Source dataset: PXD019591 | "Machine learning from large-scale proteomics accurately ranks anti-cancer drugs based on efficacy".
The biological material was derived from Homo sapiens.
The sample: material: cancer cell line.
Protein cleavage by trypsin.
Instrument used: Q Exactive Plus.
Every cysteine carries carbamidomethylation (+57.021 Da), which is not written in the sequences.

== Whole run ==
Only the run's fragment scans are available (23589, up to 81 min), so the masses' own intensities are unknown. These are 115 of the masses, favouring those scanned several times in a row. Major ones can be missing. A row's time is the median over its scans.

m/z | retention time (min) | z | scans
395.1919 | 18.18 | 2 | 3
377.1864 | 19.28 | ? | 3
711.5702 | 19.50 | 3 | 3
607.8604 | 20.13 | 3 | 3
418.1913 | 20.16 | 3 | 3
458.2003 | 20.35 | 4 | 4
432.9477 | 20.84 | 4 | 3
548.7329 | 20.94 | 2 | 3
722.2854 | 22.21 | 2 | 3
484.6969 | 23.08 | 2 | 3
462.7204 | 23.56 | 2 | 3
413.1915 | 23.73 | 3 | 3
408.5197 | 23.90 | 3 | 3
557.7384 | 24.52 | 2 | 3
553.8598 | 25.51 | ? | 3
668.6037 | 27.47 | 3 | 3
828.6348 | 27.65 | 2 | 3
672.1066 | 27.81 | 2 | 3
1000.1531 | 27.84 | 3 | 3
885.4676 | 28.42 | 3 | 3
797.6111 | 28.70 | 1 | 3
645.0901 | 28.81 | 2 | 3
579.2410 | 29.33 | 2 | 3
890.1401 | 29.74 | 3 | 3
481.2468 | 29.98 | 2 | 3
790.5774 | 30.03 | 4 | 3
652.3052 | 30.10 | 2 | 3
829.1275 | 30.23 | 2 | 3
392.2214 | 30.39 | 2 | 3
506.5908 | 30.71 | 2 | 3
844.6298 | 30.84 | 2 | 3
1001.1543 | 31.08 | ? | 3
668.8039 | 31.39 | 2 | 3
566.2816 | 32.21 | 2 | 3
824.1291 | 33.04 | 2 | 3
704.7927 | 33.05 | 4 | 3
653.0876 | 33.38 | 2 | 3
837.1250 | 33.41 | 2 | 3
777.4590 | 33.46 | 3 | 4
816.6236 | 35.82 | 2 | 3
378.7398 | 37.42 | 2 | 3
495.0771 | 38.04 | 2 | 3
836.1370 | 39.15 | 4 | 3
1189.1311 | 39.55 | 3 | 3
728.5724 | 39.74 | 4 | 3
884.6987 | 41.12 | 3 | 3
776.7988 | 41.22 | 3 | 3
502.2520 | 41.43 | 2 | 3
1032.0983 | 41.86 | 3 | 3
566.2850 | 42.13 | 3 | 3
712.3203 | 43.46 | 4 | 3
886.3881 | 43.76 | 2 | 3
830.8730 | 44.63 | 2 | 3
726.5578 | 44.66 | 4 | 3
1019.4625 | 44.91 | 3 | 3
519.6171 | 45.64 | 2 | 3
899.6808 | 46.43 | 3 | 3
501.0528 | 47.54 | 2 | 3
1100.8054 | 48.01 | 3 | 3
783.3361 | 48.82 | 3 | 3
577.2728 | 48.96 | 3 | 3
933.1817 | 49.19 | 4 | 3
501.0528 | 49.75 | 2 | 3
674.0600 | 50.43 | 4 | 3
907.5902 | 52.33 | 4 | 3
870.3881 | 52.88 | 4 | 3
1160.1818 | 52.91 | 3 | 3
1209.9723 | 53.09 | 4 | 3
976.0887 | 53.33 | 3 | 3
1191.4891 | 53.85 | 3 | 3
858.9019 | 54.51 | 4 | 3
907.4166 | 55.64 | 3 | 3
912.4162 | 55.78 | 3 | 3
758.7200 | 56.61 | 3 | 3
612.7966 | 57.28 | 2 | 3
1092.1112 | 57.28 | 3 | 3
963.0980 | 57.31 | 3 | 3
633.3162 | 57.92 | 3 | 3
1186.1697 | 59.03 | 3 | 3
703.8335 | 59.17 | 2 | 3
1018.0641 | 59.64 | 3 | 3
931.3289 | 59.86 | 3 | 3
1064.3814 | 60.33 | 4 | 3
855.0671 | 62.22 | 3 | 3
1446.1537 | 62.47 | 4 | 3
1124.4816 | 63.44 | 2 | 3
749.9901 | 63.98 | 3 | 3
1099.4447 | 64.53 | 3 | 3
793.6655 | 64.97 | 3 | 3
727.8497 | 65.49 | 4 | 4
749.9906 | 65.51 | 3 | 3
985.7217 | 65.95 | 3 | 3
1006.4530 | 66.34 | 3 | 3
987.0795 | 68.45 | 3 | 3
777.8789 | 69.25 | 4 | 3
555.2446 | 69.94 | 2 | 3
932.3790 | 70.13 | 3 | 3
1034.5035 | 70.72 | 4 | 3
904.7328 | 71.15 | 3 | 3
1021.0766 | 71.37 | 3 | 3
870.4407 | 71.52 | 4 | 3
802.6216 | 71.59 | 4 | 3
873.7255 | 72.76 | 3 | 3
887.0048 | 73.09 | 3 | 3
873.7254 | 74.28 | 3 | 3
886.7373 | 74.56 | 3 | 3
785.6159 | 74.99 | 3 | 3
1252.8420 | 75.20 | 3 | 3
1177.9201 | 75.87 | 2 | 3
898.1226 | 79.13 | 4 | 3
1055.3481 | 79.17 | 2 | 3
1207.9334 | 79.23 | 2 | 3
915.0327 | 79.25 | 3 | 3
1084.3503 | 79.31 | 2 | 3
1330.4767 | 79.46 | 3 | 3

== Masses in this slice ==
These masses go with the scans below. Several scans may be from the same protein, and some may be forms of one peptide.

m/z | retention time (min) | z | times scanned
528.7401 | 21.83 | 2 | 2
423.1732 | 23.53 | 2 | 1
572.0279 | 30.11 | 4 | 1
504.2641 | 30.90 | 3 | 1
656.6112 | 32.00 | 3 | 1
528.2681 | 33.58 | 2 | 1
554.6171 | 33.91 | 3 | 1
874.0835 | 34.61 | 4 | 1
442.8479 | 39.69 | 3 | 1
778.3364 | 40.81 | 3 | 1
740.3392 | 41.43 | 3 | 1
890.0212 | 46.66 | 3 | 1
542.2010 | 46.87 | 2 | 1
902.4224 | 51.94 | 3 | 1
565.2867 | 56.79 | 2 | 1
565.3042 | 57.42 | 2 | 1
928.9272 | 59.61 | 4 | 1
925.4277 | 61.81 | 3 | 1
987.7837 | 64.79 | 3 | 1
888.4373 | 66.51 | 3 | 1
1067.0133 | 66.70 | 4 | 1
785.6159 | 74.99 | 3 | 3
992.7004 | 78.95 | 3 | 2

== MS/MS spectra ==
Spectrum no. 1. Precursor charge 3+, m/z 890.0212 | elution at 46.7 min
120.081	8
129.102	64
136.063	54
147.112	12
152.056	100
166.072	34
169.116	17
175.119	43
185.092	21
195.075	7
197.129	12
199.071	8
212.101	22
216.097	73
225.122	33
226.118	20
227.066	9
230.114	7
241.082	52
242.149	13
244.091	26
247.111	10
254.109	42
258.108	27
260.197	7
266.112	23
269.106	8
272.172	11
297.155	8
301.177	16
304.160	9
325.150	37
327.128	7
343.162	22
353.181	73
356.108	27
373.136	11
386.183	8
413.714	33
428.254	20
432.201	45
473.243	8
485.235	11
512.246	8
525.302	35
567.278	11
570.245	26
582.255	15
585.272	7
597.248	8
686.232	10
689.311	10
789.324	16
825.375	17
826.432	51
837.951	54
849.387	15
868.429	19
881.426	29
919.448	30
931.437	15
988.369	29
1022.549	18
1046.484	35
Assignment: [-17.0265]-QLQEDQENNLQDNQTSNSS[+79.9663]PCR
Confidence: 0.55
Close rivals: [-17.0265]-QLQEDQENNLQDNQTSNS[+79.9663]SPCR - 0.15
From: PHD finger protein 3 (PHF3, Q92576), if the peptide is right
Ions assigned, taking the likeliest candidate: y1+ (175.12), a2+ (197.13), b2+ (225.12), b3+ (353.18), y3+ (432.20), b5+ (597.25), y5+ (686.23), y7-H3PO4+ (789.32)

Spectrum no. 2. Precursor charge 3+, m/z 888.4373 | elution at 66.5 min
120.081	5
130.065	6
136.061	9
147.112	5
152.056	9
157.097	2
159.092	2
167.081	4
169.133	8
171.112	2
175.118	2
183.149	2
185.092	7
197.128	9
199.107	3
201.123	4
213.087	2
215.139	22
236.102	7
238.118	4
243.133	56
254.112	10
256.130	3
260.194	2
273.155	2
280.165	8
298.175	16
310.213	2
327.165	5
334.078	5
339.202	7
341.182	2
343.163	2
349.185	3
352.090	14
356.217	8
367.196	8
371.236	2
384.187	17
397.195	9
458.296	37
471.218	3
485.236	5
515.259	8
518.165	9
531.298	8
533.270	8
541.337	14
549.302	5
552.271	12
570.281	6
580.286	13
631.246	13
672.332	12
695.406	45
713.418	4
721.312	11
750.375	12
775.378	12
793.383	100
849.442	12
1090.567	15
Assignment: IEIPVTPTGQSVPSS[+79.9663]PSIPGT[+79.9663]PTLK
Confidence: 0.70
Close rivals: IEIPVTPTGQSVPS[+79.9663]SPSIPGT[+79.9663]PTLK - 0.15
From: mRNA (2'-O-methyladenosine-N(6)-)-methyltransferase (PCIF1, Q9H4Z3)
Ions assigned, taking the likeliest candidate: y1+ (147.11), int. PS-CO (157.10), int. PS-H2O (167.08), int. PV-CO (169.13), int. TP-CO (171.11), int. PS (185.09), int. PV (197.13), int. TP (199.11), int. VT (201.12), a2+ (215.14), int. PTG-H2O (238.12), b2+ (243.13), int. PTG (256.13), y2+ (260.19), int. PVT-H2O (280.17), int. PVT (298.18), int. IPV (310.21), int. PSS[+79.9663]-H2O (334.08), int. PSS[+79.9663] (352.09), b3+ (356.22), int. PTGQ (384.19), y7++ (397.20), y4+ (458.30), int. PTGQS (471.22), y5-H3PO4+ (541.34), y11-H3PO4++ (580.29), y13-H3PO4++ (672.33), y7-H3PO4+ (695.41), y7-H2O+ (775.38), y7+ (793.38)

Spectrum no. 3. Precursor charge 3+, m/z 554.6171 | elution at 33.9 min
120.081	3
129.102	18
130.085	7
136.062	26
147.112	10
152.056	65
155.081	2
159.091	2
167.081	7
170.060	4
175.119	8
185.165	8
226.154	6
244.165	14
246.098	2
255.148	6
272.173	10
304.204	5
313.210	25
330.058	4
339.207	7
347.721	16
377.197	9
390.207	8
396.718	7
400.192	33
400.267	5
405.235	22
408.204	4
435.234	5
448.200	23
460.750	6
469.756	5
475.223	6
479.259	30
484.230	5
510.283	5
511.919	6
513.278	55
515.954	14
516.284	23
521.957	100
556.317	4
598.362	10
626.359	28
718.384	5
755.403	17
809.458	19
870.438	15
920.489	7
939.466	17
Assignment: RAGDLLEDS[+79.9663]PKRPK
Confidence: 0.99
From: Hepatoma-derived growth factor (HDGF, P51858)
Ions assigned: y1-H2O+ (129.10), y1-NH3+ (130.09), y1+ (147.11), y2-H2O+ (226.15), y2+ (244.17), y5++ (313.21), y6-H3PO4++ (347.72), b4+ (400.19), y3+ (400.27), y7-H3PO4++ (405.24), y8-H3PO4++ (469.76), b5+ (513.28), prec-H3PO4+++ (521.96), a6+ (598.36), b6+ (626.36), b7+ (755.40), y7-H3PO4+ (809.46), b8+ (870.44)

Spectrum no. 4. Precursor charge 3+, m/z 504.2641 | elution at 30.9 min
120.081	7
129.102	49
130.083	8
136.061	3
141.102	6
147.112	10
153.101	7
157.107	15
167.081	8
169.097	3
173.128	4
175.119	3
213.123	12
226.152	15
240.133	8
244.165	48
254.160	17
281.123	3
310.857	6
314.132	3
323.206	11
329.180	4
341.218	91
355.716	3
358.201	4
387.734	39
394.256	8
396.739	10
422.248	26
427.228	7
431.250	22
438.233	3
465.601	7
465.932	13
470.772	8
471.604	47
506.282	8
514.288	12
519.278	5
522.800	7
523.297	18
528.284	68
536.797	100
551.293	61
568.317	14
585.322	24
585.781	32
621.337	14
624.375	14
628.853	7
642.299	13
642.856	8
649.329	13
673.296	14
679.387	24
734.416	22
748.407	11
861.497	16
Assignment: RPPAEKLS[+79.9663]PNPPK
Confidence: 0.99
From: SWI/SNF-related matrix-associated actin-dependent regulator of chromatin subfamily A member 2 (SMARCA2, P51531)
Ions assigned: y1-H2O+ (129.10), int. PA-CO (141.10), y1+ (147.11), int. PA (169.10), y2-H2O+ (226.15), y2+ (244.17), b2+ (254.16), y3-H2O+ (323.21), int. AEK (329.18), y3+ (341.22), b7-H2O++ (387.73), a4+ (394.26), b7++ (396.74), b4+ (422.25), b8-H3PO4++ (431.25), y4-NH3+ (438.23), prec-H3PO4+++ (471.60), a5+ (523.30), b10-H3PO4++ (536.80), b5+ (551.29), b11-H3PO4++ (585.32), b10++ (585.78), y6-H3PO4+ (621.34), y12-H3PO4++ (628.85), b6+ (679.39), y7-H3PO4+ (734.42), b8-H3PO4+ (861.50)

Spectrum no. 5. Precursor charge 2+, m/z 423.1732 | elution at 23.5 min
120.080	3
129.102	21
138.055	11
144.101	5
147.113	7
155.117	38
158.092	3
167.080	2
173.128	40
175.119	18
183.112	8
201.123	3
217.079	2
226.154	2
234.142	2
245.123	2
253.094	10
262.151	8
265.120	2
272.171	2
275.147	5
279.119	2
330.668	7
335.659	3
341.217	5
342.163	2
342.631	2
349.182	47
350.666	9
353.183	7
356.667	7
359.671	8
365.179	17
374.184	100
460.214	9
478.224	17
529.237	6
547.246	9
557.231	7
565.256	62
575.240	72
Assignment: S[+79.9663]ISESSR
Confidence: 0.99
From: Pinin (PNN, Q9H307) (or a close relative)
Ions assigned: y1-NH3+ (158.09), int. IS-CO (173.13), y1+ (175.12), b2-H3PO4+ (183.11), int. IS (201.12), y2-NH3+ (245.12), a2+ (253.09), y2+ (262.15), y6-H2O++ (330.67), y3+ (349.18), prec-H3PO4++ (374.18), y4-H2O+ (460.21), y4+ (478.22), y5-H2O+ (547.25), y5+ (565.26)

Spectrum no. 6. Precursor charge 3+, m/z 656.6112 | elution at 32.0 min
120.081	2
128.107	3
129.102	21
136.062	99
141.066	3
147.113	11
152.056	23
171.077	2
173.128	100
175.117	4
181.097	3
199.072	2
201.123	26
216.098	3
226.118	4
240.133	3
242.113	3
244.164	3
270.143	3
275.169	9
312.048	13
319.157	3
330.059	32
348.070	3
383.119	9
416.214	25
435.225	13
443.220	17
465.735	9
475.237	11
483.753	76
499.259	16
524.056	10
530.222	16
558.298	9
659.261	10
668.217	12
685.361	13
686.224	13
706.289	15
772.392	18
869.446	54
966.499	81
Assignment: SLS[+79.9663]STSDDEPPSSVSHGAK
Confidence: 0.40
Close rivals: SLSS[+79.9663]TSDDEPPSSVSHGAK - 0.25; SLSSTS[+79.9663]DDEPPSSVSHGAK - 0.20; SLSST[+79.9663]SDDEPPSSVSHGAK - 0.10
From: Cap-specific mRNA (nucleoside-2'-O-)-methyltransferase 1 (CMTR1, Q8N1G2)
Ions assigned, taking the likeliest candidate: y1-H2O+ (129.10), y1+ (147.11), a2+ (173.13), b2+ (201.12), b3-H3PO4+ (270.14), y3+ (275.17), y9++ (435.23), y10-NH3++ (475.24), y10++ (483.75), y5+ (499.26), y7+ (685.36), y8+ (772.39), y9+ (869.45), y10+ (966.50)

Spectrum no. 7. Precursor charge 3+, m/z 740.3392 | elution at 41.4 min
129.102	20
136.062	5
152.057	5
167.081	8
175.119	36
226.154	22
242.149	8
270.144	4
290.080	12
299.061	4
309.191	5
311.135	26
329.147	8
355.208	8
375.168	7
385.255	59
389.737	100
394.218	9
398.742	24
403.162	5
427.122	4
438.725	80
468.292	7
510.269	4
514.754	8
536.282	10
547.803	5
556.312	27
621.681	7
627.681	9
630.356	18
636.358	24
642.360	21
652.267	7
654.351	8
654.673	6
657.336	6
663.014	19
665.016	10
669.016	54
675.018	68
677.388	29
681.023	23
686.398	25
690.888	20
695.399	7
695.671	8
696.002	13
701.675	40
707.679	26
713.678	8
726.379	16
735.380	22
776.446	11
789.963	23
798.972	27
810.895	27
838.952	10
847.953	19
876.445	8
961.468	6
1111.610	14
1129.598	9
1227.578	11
Assignment: SGTT[+79.9663]PKPVINST[+79.9663]PGRT[+79.9663]PLR
Confidence: 0.40
Close rivals: S[+79.9663]GTTPKPVINST[+79.9663]PGRT[+79.9663]PLR - 0.20; SGTT[+79.9663]PKPVINS[+79.9663]TPGRT[+79.9663]PLR - 0.15; SGT[+79.9663]TPKPVINST[+79.9663]PGRT[+79.9663]PLR - 0.10
From: Cell division cycle 5-like protein (CDC5L, Q99459), if the peptide is right
Ions assigned, taking the likeliest candidate: y1+ (175.12), b4-H3PO4+ (329.15), b7++ (375.17), y3+ (385.26), y7-H3PO4++ (389.74), b4+ (427.12), y7++ (438.73), y4-H3PO4+ (468.29), b6+ (652.27), prec-H3PO4+++ (707.68), y13-H3PO4++ (735.38), y15-H3PO4++ (847.95), y7+ (876.45), b9+ (961.47)

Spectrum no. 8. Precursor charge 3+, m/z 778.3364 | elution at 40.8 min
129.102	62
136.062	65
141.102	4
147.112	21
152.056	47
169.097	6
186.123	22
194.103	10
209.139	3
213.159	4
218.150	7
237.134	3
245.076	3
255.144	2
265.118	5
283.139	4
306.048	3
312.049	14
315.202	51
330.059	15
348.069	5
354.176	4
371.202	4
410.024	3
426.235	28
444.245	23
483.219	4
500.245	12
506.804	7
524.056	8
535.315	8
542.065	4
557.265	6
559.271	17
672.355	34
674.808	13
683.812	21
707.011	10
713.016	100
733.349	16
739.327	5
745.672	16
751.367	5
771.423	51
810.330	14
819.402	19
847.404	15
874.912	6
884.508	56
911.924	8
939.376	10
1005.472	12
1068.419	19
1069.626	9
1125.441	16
Assignment: KGNAEGS[+79.9663]S[+79.9663]DEEGKLVIDEPAK
Confidence: 0.99
From: Hepatoma-derived growth factor (HDGF, P51858)
Ions assigned: y1-H2O+ (129.10), y1+ (147.11), b2-NH3+ (169.10), b2+ (186.12), int. LV (213.16), y2+ (218.15), int. DE (245.08), b3-NH3+ (283.14), y3+ (315.20), b4-NH3+ (354.18), b4+ (371.20), y4-H2O+ (426.24), y4+ (444.25), b5-NH3+ (483.22), b5+ (500.25), y9++ (506.80), y10++ (535.32), b6+ (557.27), y5+ (559.27), y6+ (672.36), prec-H3PO4+++ (745.67), y7+ (771.42), y8+ (884.51), y10+ (1069.63)

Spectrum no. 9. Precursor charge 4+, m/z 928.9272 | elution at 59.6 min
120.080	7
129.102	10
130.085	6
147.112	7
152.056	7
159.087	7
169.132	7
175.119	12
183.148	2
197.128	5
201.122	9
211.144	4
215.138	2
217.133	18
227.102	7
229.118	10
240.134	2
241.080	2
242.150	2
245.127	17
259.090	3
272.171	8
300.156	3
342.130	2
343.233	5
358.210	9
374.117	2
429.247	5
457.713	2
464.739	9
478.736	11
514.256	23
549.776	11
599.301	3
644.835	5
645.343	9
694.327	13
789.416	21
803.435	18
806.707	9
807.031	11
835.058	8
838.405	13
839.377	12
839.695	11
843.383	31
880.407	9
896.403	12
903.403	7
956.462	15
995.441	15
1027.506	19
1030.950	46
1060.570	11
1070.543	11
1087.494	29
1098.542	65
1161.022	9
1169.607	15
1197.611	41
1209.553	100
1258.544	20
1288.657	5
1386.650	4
Assignment: IRAEEEDLAAVPFLAS[+79.9663]DNEEEEDEKGNSGSLIR
Confidence: 0.90
From: E3 ubiquitin-protein ligase HERC2 (HERC2, O95714)
Ions assigned: imm. F (120.08), int. VP-CO (169.13), y1+ (175.12), int. VP (197.13), int. SL (201.12), int. PF-CO (217.13), int. DL (229.12), int. EE-H2O (241.08), int. AAV (242.15), int. PF (245.13), int. EE (259.09), b5++ (300.16), int. PFL (358.21), int. EED (374.12), int. PFLA (429.25), b8++ (478.74), b9++ (514.26), b10++ (549.78), b11++ (599.30), y8+ (803.44), y22+++ (839.38), b7+ (843.38), y16++ (903.40), b8+ (956.46), y18-H3PO4++ (995.44), b9+ (1027.51), y19-H3PO4++ (1030.95), y10+ (1060.57), a10+ (1070.54), y20-H3PO4++ (1087.49), b10+ (1098.54), y21-H3PO4++ (1161.02), a11+ (1169.61), b11+ (1197.61), y22-H3PO4++ (1209.55), y22++ (1258.54), y26-H3PO4++ (1386.65)

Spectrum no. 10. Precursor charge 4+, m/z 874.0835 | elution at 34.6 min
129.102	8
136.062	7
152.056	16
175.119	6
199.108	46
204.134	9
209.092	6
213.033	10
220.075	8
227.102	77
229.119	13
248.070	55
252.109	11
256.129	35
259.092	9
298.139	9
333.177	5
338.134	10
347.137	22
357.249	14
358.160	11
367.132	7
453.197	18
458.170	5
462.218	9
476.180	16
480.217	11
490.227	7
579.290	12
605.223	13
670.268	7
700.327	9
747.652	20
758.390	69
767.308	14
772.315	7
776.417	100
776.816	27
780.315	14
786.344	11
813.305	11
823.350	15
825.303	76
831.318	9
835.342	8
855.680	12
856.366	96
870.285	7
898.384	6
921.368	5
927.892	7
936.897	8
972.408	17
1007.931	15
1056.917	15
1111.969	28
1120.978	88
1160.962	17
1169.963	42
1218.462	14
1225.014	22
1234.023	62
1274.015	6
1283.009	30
Assignment: SCVEEPEPEPEAAEGDGDKKGNAEGS[+79.9663]S[+79.9663]DEEGK
Confidence: 0.90
From: Hepatoma-derived growth factor (HDGF, P51858)
Ions assigned: y1-H2O+ (129.10), y2+ (204.13), a2+ (220.08), b2+ (248.07), y3+ (333.18), b3+ (347.14), b4-H2O+ (458.17), y4+ (462.22), b4+ (476.18), b5+ (605.22), b7-H2O+ (813.31), b7+ (831.32), y16-H3PO4++ (835.34), y8-H3PO4+ (870.29), y18-H3PO4++ (921.37), y21-H3PO4++ (1056.92), y23-H3PO4++ (1169.96), y25-H3PO4++ (1283.01)

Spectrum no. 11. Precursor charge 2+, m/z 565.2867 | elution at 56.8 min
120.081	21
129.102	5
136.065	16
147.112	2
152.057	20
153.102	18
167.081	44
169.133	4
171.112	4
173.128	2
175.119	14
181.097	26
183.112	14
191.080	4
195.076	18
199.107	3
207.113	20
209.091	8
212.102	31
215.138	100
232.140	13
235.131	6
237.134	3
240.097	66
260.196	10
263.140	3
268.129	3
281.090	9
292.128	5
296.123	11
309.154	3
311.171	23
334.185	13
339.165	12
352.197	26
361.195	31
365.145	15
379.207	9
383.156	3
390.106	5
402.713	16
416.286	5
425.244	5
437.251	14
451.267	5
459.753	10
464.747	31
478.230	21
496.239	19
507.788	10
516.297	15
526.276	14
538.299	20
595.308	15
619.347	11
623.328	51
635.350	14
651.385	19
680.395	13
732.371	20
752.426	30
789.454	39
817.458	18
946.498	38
Assignment: LS[+79.9663]PTSLVHPV
Confidence: 0.99
From: LIM domain-containing protein 1 (LIMD1, Q9UGP4)
Ions assigned: b2-H3PO4+ (183.11), y2+ (215.14), b2+ (281.09), y3-H2O+ (334.19), y3+ (352.20), y8++ (425.24), int. SLVH (437.25), y4+ (451.27), y9-H3PO4++ (459.75), prec-H3PO4++ (516.30), int. PTSLVH (635.35), y6+ (651.39), b7-H3PO4+ (680.40), y7+ (752.43), b8-H3PO4+ (817.46)

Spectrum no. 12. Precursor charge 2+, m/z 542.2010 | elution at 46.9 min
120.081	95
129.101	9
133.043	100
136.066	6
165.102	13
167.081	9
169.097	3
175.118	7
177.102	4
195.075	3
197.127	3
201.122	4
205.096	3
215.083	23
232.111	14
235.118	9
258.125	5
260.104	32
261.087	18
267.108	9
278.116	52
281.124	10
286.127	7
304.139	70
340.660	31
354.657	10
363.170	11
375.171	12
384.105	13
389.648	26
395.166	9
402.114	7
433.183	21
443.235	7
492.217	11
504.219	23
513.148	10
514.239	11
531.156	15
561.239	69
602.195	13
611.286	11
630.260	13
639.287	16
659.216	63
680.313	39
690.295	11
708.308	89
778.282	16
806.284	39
Assignment: S[+79.9663]PHEAGFCV
Confidence: 0.99
From: RNA-binding protein 12 (RBM12, Q9NTZ6)
Ions assigned: imm. F (120.08), imm. C(cam) (133.04), b2-H3PO4+ (167.08), int. GF-CO (177.10), int. GF (205.10), int. PH (235.12), y2-H2O+ (260.10), int. HE (267.11), y2+ (278.12), b6-H3PO4++ (281.12), b3-H3PO4+ (304.14), b7-H3PO4++ (354.66), b3-H2O+ (384.11), int. HEAG (395.17), b3+ (402.11), b4-H3PO4+ (433.18), int. PHEAG (492.22), b5-H3PO4+ (504.22), b4-H2O+ (513.15), b4+ (531.16), b6-H3PO4+ (561.24), b5+ (602.20), int. PHEAGF (639.29), b6+ (659.22), b7-H3PO4+ (708.31), b7+ (806.28)

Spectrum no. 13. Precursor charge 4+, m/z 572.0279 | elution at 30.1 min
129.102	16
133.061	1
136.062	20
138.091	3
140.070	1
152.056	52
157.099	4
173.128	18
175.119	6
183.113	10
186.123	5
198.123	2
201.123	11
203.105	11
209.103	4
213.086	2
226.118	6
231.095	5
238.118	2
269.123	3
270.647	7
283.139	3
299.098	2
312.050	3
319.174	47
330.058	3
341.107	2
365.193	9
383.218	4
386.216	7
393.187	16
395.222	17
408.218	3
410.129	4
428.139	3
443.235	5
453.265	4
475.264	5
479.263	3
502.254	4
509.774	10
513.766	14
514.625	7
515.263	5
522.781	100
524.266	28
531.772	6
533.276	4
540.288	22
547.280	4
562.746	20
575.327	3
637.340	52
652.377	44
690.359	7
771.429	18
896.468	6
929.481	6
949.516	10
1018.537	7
Assignment: VTEN[+0.9840]GGS[+79.9663]PQGIKSPSKPPGPNR
Confidence: 0.80
Close rivals: VTENGGSPQGIKS[+79.9663]PSKPPGPNR selected as M+1 - 0.05
From: Ras-responsive element-binding protein 1 (RREB1, Q92766)
Ions assigned, taking the likeliest candidate: a2+ (173.13), y1+ (175.12), b2-H2O+ (183.11), b2+ (201.12), int. GPN (269.12), y5++ (270.65), int. PQG (283.14), y6++ (319.17), y7++ (383.22), y3+ (386.22), y4+ (443.24), y9++ (475.26), y10-H2O++ (509.77), y5+ (540.29), y6+ (637.34), y15-H2O++ (771.43), y19-H3PO4++ (929.48), y9+ (949.52), y10-H2O+ (1018.54)

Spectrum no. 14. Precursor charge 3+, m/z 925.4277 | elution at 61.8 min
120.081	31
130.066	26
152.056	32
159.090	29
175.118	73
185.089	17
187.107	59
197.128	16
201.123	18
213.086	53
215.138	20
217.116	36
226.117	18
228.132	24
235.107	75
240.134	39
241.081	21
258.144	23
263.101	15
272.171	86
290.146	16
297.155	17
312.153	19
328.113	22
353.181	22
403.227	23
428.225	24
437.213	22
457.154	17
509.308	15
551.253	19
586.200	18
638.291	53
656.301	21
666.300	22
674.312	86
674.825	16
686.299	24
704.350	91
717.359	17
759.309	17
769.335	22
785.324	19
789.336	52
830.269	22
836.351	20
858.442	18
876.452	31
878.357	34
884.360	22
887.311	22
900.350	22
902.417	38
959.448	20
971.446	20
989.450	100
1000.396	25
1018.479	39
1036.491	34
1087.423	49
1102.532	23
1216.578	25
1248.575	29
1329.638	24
Assignment: ELQPSHLACPDVLNLSLDS[+79.9663]SDVER
Confidence: 0.50
Close rivals: ELQPSHLACPDVLNLSLDSS[+79.9663]DVER - 0.35
From: Cysteine protease ATG4B (ATG4B, Q9Y4P1)
Ions assigned, taking the likeliest candidate: y1+ (175.12), a2+ (215.14), int. PDV (312.15), b3-H2O+ (353.18), y3+ (403.23), int. PSHLAC (666.30), b12++ (674.31), y7-H3PO4+ (789.34), b8-H2O+ (858.44), b8+ (876.45), y7+ (887.31), y8-H3PO4+ (902.42), y9-H3PO4+ (989.45), y8+ (1000.40), b9-H2O+ (1018.48), b9+ (1036.49), y9+ (1087.42), y10-H3PO4+ (1102.53), y11-H3PO4+ (1216.58), b11+ (1248.58), b12-H2O+ (1329.64)

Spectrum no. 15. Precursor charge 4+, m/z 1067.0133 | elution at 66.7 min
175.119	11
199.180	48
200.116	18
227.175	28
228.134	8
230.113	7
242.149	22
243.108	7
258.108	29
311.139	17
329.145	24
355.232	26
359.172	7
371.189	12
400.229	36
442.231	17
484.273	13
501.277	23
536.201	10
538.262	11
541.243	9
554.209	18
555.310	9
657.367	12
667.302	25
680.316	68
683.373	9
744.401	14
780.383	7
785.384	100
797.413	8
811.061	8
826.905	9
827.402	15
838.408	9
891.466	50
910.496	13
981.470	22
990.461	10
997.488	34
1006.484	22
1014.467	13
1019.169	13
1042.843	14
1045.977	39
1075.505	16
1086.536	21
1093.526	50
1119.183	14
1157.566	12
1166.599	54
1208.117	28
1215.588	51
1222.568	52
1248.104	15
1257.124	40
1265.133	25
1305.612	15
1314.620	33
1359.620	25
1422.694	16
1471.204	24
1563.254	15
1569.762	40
Assignment: ILQEAQNLMALTNVDT[+79.9663]PLKGGLNT[+79.9663]PLHESDFSGVTPQR
Confidence: 0.95
From: Cell division cycle 5-like protein (CDC5L, Q99459)
Ions assigned: y1+ (175.12), a2+ (199.18), b2+ (227.18), int. NL (228.13), int. QE-CO (230.11), int. LQ (242.15), int. QN (243.11), int. QE (258.11), int. QEA (329.15), b3+ (355.23), int. NLM (359.17), int. LQE (371.19), y3+ (400.23), int. LQEA (442.23), b4+ (484.27), y4+ (501.28), y10-H2O++ (538.26), b5+ (555.31), y6+ (657.37), y12++ (680.32), b6+ (683.37), y7+ (744.40), b7-NH3+ (780.38), y14++ (785.38), b7+ (797.41), y15-H3PO4++ (826.91), y15-H3PO4++ isotope (827.40), y8+ (891.47), b8+ (910.50), y19-H3PO4++ (997.49), y9+ (1006.48), y29+++ (1075.51), y10+ (1093.53), y30+++ (1119.18), y22-H3PO4++ (1166.60), y22++ (1215.59), y11+ (1222.57), y24-H3PO4++ (1314.62), y12+ (1359.62), y14+ (1569.76)

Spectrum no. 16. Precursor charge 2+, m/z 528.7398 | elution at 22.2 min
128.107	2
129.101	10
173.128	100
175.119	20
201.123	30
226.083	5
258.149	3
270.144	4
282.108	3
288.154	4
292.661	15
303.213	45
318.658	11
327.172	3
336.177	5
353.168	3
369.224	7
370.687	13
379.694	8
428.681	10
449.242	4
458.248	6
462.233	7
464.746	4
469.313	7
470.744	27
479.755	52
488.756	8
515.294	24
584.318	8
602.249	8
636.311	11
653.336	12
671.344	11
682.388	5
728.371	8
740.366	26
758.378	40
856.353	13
Assignment: SLSSS[+79.9663]PDKR
Confidence: 0.98
From: PHD finger protein 20 (PHF20, Q9BVI0)
Ions assigned: a2+ (173.13), y1+ (175.12), b2+ (201.12), y4++ (258.15), b3-H2O+ (270.14), b3+ (288.15), y5-H3PO4++ (292.66), y2+ (303.21), y6-H3PO4++ (336.18), y7-H3PO4++ (379.69), y7++ (428.68), prec-H3PO4++ (479.76), y4+ (515.29), y5-H3PO4+ (584.32), y6-H3PO4+ (671.34), y7-H3PO4+ (758.38), y7+ (856.35)

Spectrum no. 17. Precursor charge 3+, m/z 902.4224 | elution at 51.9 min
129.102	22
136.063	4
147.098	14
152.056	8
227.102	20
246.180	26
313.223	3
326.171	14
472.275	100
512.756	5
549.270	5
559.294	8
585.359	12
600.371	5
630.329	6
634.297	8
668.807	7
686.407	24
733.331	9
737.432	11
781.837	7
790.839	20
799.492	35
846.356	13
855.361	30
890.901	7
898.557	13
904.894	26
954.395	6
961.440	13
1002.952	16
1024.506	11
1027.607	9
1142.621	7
Assignment: KALSSLHGDDQDS[+79.9663]EDEVLTIPEVK
Confidence: 0.99
From: Cation-independent mannose-6-phosphate receptor (IGF2R, P11717)
Ions assigned: y1-H2O+ (129.10), int. PE (227.10), y2+ (246.18), b3+ (313.22), int. PEV (326.17), y4+ (472.28), b10++ (512.76), y5+ (585.36), b6+ (600.37), b12++ (634.30), b13-H3PO4++ (668.81), y6+ (686.41), b14-H3PO4++ (733.33), b7+ (737.43), b15-H3PO4++ (790.84), y7+ (799.49), b16-H3PO4++ (855.36), y8+ (898.56), b17-H3PO4++ (904.89), b18-H3PO4++ (961.44), b10+ (1024.51), y9+ (1027.61), y10+ (1142.62)

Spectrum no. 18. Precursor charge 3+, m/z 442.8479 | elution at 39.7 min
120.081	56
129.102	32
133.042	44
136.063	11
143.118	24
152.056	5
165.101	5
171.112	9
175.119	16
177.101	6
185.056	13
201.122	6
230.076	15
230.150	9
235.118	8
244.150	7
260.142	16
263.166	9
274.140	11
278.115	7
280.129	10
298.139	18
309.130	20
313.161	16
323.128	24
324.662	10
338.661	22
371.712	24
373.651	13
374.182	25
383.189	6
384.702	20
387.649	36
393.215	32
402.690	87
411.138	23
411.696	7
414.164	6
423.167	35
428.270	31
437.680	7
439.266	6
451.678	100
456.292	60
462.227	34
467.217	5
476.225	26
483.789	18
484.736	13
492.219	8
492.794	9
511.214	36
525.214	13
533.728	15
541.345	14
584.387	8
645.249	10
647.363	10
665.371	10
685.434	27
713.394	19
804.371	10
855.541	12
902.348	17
Relative to scan 12, this peptide measures about 243.13 Da heavier. The peaks in common include scan 12's y2+. Moved by the same mass: scan 12's b3+ to 645.25 (b5+ here), b6+ to 902.35 (b8+ here).
Assignment: SRS[+79.9663]PHEAGFCV
Confidence: 0.70
Close rivals: S[+79.9663]RSPHEAGFCV - 0.30
From: RNA-binding protein 12 (RBM12, Q9NTZ6)
Ions assigned, taking the likeliest candidate: imm. F (120.08), imm. C(cam) (133.04), int. PH (235.12), b5-H3PO4++ (274.14), y2+ (278.12), b3-H3PO4+ (313.16), b5++ (323.13), b6-H3PO4++ (338.66), b7-H3PO4++ (374.18), b6++ (387.65), b8-H3PO4++ (402.69), b3+ (411.14), b7-H2O++ (414.16), b7++ (423.17), b8++ (451.68), b9-H3PO4++ (476.23), int. PHEAG (492.22), b9++ (525.21), b5+ (645.25), b8-H3PO4+ (804.37), b8+ (902.35)

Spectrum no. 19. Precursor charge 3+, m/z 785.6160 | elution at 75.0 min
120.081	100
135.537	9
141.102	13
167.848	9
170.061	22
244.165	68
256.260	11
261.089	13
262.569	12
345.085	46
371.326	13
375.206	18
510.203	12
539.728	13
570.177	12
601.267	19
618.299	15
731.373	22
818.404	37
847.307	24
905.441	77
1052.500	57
Assignment: S[+79.9663]VAS[+79.9663]NQS[+79.9663]EMEFSSLQDMPK
Confidence: 0.80
From: Cell cycle and apoptosis regulator protein 2 (CCAR2, Q8N163), if the peptide is right
Ions assigned: imm. F (120.08), y2+ (244.17), int. EM (261.09), y3+ (375.21), y5-NH3+ (601.27), y5+ (618.30), y6+ (731.37), y7+ (818.40), y8+ (905.44), y9+ (1052.50)

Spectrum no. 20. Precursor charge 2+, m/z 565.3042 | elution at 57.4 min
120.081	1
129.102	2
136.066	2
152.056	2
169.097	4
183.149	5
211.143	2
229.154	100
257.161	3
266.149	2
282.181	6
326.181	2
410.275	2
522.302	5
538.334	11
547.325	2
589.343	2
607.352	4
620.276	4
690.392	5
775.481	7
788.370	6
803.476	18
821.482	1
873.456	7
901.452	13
Assignment: KQS[+79.9663]PVPALPI
Confidence: 0.99
From: E3 ubiquitin-protein ligase HERC2 (HERC2, O95714)
Ions assigned: int. PA (169.10), y2-H2O+ (211.14), y2+ (229.15), b2+ (257.16), int. PAL (282.18), b3-H3PO4+ (326.18), b5-H3PO4+ (522.30), b5+ (620.28), b7-H3PO4+ (690.39), b7+ (788.37), b8-H3PO4+ (803.48), y8+ (873.46), b8+ (901.45)

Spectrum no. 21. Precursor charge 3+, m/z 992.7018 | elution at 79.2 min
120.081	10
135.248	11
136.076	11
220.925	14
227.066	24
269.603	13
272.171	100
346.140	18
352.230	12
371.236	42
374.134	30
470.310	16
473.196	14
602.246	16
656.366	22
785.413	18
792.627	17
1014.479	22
Assignment: [+42.0106]-S[+79.9663]DFVESEAEESEEEY[+79.9663]NDEGEVVPR
Confidence: 0.35
Close rivals: [+42.0106]-S[+79.9663]DFVESEAEES[+79.9663]EEEYNDEGEVVPR - 0.35; [+42.0106]-S[+79.9663]DFVES[+79.9663]EAEESEEEYNDEGEVVPR - 0.25
From: Transcription elongation factor SPT6 (SUPT6H, Q7KZ85)
Ions assigned, taking the likeliest candidate: imm. F (120.08), imm. Y (136.08), b2-H3PO4+ (227.07), y2+ (272.17), y3+ (371.24), b3-H3PO4+ (374.13), y4+ (470.31), b4-H3PO4+ (473.20), b5-H3PO4+ (602.25), y6+ (656.37), y7+ (785.41), y9+ (1014.48)

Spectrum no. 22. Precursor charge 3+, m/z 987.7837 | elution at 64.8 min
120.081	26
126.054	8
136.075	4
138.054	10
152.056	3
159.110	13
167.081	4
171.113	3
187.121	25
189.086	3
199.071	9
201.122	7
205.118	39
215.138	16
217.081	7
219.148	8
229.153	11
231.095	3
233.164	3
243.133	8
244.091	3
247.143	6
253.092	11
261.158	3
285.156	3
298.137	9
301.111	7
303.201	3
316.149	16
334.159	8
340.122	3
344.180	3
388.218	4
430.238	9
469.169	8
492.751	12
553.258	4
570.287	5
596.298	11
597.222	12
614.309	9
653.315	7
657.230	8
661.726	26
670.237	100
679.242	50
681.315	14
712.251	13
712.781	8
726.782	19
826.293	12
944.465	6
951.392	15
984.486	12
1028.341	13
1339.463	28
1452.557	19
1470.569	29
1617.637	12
Assignment: HDSEQDNSDNNTIFVQGLGENVTIESV
Confidence: 0.99
From: RNA-binding protein FUS (FUS, P35637)
Ions assigned: imm. F (120.08), int. GL (171.11), int. SE-CO (189.09), int. SE-H2O (199.07), int. VT (201.12), y2+ (205.12), int. TI (215.14), int. SE (217.08), int. FV-CO (219.15), int. IF-CO (233.16), int. IE (243.13), int. QD (244.09), int. FV (247.14), b2+ (253.09), int. IF (261.16), int. VQG (285.16), int. GEN (301.11), y3-H2O+ (316.15), y3+ (334.16), b3+ (340.12), int. TIE (344.18), b4+ (469.17), b5+ (597.22), b12-H2O++ (670.24), b12++ (679.24), b6+ (712.25), b13-H2O++ (726.78), b7+ (826.29), b17++ (951.39), b9+ (1028.34), b12-H2O+ (1339.46), b13-H2O+ (1452.56), b13+ (1470.57), b14+ (1617.64)

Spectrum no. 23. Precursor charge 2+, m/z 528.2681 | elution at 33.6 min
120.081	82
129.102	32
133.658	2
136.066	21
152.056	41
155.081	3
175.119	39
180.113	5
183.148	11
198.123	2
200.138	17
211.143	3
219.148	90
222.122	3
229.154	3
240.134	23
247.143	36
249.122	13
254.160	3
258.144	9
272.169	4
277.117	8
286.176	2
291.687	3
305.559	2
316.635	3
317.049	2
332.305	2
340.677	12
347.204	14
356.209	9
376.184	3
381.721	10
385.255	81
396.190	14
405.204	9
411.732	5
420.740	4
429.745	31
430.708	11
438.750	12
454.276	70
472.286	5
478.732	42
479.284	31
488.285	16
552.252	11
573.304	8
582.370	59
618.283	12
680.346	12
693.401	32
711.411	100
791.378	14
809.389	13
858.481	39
Assignment: VFEKS[+79.9663]PLR
Confidence: 0.99
From: Large ribosomal subunit protein eL20 (RPL18A, Q02543)
Ions assigned: imm. F (120.08), y1+ (175.12), int. PL-CO (183.15), int. PL (211.14), a2+ (219.15), int. EK-H2O (240.13), b2+ (247.14), int. FE-CO (249.12), int. EK (258.14), int. FE (277.12), y5-H3PO4++ (291.69), y5++ (340.68), y6-H3PO4++ (356.21), b3+ (376.18), y3+ (385.26), y6-H2O++ (396.19), y7-H3PO4++ (429.75), y4-H3PO4+ (454.28), y7++ (478.73), y4+ (552.25), b5-H3PO4+ (573.30), y5-H3PO4+ (582.37), y5+ (680.35), y6-H3PO4+ (711.41), y6-H2O+ (791.38), y6+ (809.39), y7-H3PO4+ (858.48)

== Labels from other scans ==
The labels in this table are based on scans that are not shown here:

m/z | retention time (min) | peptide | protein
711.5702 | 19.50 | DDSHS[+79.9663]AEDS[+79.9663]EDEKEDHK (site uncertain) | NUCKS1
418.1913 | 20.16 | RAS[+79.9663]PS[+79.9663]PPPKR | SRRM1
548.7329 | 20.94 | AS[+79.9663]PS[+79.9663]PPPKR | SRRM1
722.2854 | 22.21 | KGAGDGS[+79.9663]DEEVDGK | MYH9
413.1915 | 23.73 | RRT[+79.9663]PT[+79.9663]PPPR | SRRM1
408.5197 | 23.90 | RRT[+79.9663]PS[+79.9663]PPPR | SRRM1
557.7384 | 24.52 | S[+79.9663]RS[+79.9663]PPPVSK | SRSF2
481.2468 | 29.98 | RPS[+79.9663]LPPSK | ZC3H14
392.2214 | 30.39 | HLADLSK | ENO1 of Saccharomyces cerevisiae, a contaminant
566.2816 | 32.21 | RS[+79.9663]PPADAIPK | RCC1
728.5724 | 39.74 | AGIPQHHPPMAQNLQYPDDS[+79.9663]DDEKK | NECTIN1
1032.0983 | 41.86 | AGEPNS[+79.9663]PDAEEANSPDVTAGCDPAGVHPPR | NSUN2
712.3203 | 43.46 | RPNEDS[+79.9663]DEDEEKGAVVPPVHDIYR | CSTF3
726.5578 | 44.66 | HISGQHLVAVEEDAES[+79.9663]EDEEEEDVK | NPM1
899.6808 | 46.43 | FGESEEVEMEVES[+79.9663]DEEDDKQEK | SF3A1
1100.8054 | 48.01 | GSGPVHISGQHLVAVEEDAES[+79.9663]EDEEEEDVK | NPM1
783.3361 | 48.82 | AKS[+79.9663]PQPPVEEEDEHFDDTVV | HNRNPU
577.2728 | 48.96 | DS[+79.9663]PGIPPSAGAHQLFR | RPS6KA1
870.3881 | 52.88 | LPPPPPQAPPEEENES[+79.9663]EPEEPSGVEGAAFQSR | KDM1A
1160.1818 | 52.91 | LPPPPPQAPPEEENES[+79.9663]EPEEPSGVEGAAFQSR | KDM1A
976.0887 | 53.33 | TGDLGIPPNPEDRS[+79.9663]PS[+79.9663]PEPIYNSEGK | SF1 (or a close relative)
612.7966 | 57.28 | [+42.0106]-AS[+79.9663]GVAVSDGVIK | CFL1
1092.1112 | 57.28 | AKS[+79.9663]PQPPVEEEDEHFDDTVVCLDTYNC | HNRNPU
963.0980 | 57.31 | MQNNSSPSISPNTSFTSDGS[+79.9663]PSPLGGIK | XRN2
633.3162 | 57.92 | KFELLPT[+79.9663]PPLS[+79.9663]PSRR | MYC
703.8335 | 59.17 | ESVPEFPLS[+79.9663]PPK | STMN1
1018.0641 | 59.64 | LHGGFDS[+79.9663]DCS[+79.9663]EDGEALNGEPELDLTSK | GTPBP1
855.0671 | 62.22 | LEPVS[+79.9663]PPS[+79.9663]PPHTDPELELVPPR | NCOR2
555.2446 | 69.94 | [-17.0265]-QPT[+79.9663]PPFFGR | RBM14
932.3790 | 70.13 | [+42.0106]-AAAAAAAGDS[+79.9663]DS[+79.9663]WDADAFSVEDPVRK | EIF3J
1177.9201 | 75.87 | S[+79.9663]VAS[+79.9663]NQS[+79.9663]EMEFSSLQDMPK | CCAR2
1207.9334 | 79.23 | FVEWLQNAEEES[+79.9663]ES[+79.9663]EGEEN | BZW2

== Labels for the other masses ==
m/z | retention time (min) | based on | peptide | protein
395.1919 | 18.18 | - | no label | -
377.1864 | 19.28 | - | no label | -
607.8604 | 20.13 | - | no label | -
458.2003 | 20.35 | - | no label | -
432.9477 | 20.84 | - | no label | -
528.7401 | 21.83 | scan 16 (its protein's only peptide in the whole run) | SLSSS[+79.9663]PDKR | PHF20 (rests on one peptide)
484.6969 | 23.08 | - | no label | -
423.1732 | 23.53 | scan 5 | S[+79.9663]ISESSR | PNN (or a close relative)
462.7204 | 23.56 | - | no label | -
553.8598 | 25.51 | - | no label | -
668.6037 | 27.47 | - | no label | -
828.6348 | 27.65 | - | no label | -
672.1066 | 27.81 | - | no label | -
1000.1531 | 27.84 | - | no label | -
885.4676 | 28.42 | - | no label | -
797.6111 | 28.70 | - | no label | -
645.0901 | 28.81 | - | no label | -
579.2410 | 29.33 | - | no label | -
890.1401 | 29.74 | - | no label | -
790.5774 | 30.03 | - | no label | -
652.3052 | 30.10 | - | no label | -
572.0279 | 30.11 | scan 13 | VTEN[+0.9840]GGS[+79.9663]PQGIKSPSKPPGPNR (modification uncertain) | RREB1
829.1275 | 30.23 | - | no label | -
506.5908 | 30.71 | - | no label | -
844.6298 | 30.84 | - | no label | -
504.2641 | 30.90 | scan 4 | RPPAEKLS[+79.9663]PNPPK | SMARCA2
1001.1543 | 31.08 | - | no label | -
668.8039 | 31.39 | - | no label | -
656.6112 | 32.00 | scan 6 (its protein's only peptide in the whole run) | SLS[+79.9663]STSDDEPPSSVSHGAK (site uncertain) | CMTR1 (rests on one peptide)
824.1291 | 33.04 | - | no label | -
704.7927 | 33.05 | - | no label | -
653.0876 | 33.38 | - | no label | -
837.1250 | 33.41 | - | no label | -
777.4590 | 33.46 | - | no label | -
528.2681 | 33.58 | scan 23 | VFEKS[+79.9663]PLR | RPL18A
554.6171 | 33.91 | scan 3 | RAGDLLEDS[+79.9663]PKRPK | HDGF
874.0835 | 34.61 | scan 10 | SCVEEPEPEPEAAEGDGDKKGNAEGS[+79.9663]S[+79.9663]DEEGK | HDGF
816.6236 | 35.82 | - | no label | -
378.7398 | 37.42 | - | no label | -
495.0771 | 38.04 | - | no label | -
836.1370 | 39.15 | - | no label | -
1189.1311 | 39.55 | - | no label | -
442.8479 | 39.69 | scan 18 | SRS[+79.9663]PHEAGFCV (site uncertain) | RBM12
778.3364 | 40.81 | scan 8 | KGNAEGS[+79.9663]S[+79.9663]DEEGKLVIDEPAK | HDGF
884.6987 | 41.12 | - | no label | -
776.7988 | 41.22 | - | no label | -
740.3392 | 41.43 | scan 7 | SGTT[+79.9663]PKPVINST[+79.9663]PGRT[+79.9663]PLR (only a guess) | CDC5L, if the peptide is right
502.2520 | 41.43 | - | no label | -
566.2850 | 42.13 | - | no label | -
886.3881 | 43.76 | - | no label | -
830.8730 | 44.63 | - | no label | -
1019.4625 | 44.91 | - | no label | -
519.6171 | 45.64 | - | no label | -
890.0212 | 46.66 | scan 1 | [-17.0265]-QLQEDQENNLQDNQTSNSS[+79.9663]PCR (uncertain) | PHF3, if the peptide is right
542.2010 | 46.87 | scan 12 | S[+79.9663]PHEAGFCV | RBM12
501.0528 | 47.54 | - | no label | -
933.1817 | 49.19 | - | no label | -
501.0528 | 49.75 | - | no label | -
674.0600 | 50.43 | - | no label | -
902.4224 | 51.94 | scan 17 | KALSSLHGDDQDS[+79.9663]EDEVLTIPEVK | IGF2R
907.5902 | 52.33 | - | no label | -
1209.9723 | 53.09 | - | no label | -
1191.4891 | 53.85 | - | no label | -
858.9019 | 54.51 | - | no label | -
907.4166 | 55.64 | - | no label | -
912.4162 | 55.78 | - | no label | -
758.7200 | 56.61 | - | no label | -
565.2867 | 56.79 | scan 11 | LS[+79.9663]PTSLVHPV | LIMD1
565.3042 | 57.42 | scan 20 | KQS[+79.9663]PVPALPI | HERC2
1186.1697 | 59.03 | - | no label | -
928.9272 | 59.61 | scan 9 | IRAEEEDLAAVPFLAS[+79.9663]DNEEEEDEKGNSGSLIR | HERC2
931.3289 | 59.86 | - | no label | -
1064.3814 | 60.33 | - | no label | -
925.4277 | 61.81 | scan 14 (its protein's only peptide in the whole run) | ELQPSHLACPDVLNLSLDS[+79.9663]SDVER (site uncertain) | ATG4B (rests on one peptide)
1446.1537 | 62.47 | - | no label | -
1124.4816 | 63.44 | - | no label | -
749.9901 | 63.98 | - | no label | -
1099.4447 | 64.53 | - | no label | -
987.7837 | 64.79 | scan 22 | HDSEQDNSDNNTIFVQGLGENVTIESV | FUS
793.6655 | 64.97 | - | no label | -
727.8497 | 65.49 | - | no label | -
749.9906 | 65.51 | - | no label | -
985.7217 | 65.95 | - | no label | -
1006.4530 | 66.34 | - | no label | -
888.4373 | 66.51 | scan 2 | IEIPVTPTGQSVPSS[+79.9663]PSIPGT[+79.9663]PTLK (site uncertain) | PCIF1
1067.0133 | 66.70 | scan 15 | ILQEAQNLMALTNVDT[+79.9663]PLKGGLNT[+79.9663]PLHESDFSGVTPQR | CDC5L
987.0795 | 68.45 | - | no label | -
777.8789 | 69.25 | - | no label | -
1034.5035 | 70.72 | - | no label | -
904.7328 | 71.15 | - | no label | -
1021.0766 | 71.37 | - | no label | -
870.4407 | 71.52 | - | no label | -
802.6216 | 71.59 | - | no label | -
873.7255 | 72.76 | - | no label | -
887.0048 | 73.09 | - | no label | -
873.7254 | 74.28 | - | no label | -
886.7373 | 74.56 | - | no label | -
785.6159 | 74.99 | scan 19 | S[+79.9663]VAS[+79.9663]NQS[+79.9663]EMEFSSLQDMPK (uncertain) | CCAR2, if the peptide is right
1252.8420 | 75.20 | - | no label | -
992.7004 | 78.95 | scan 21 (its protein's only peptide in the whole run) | [+42.0106]-S[+79.9663]DFVESEAEESEEEY[+79.9663]NDEGEVVPR (site uncertain) | SUPT6H (rests on one peptide)
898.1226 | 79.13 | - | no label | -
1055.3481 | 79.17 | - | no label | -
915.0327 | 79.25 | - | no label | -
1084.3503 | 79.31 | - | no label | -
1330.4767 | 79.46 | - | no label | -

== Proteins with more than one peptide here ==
- Scans 3, 8 and 10: 3 peptides of Hepatoma-derived growth factor (HDGF, P51858). These scans cover residues 107-146 and 157-170 of its 240 residues.
- Scans 9 and 20: 2 peptides of E3 ubiquitin-protein ligase HERC2 (HERC2, O95714). These scans cover residues 2452-2461 and 2913-2945 of its 4834 residues.
- Scans 12 and 18: 2 peptides of RNA-binding protein 12 (RBM12, Q9NTZ6). These scans cover residues 422-432 of its 932 residues.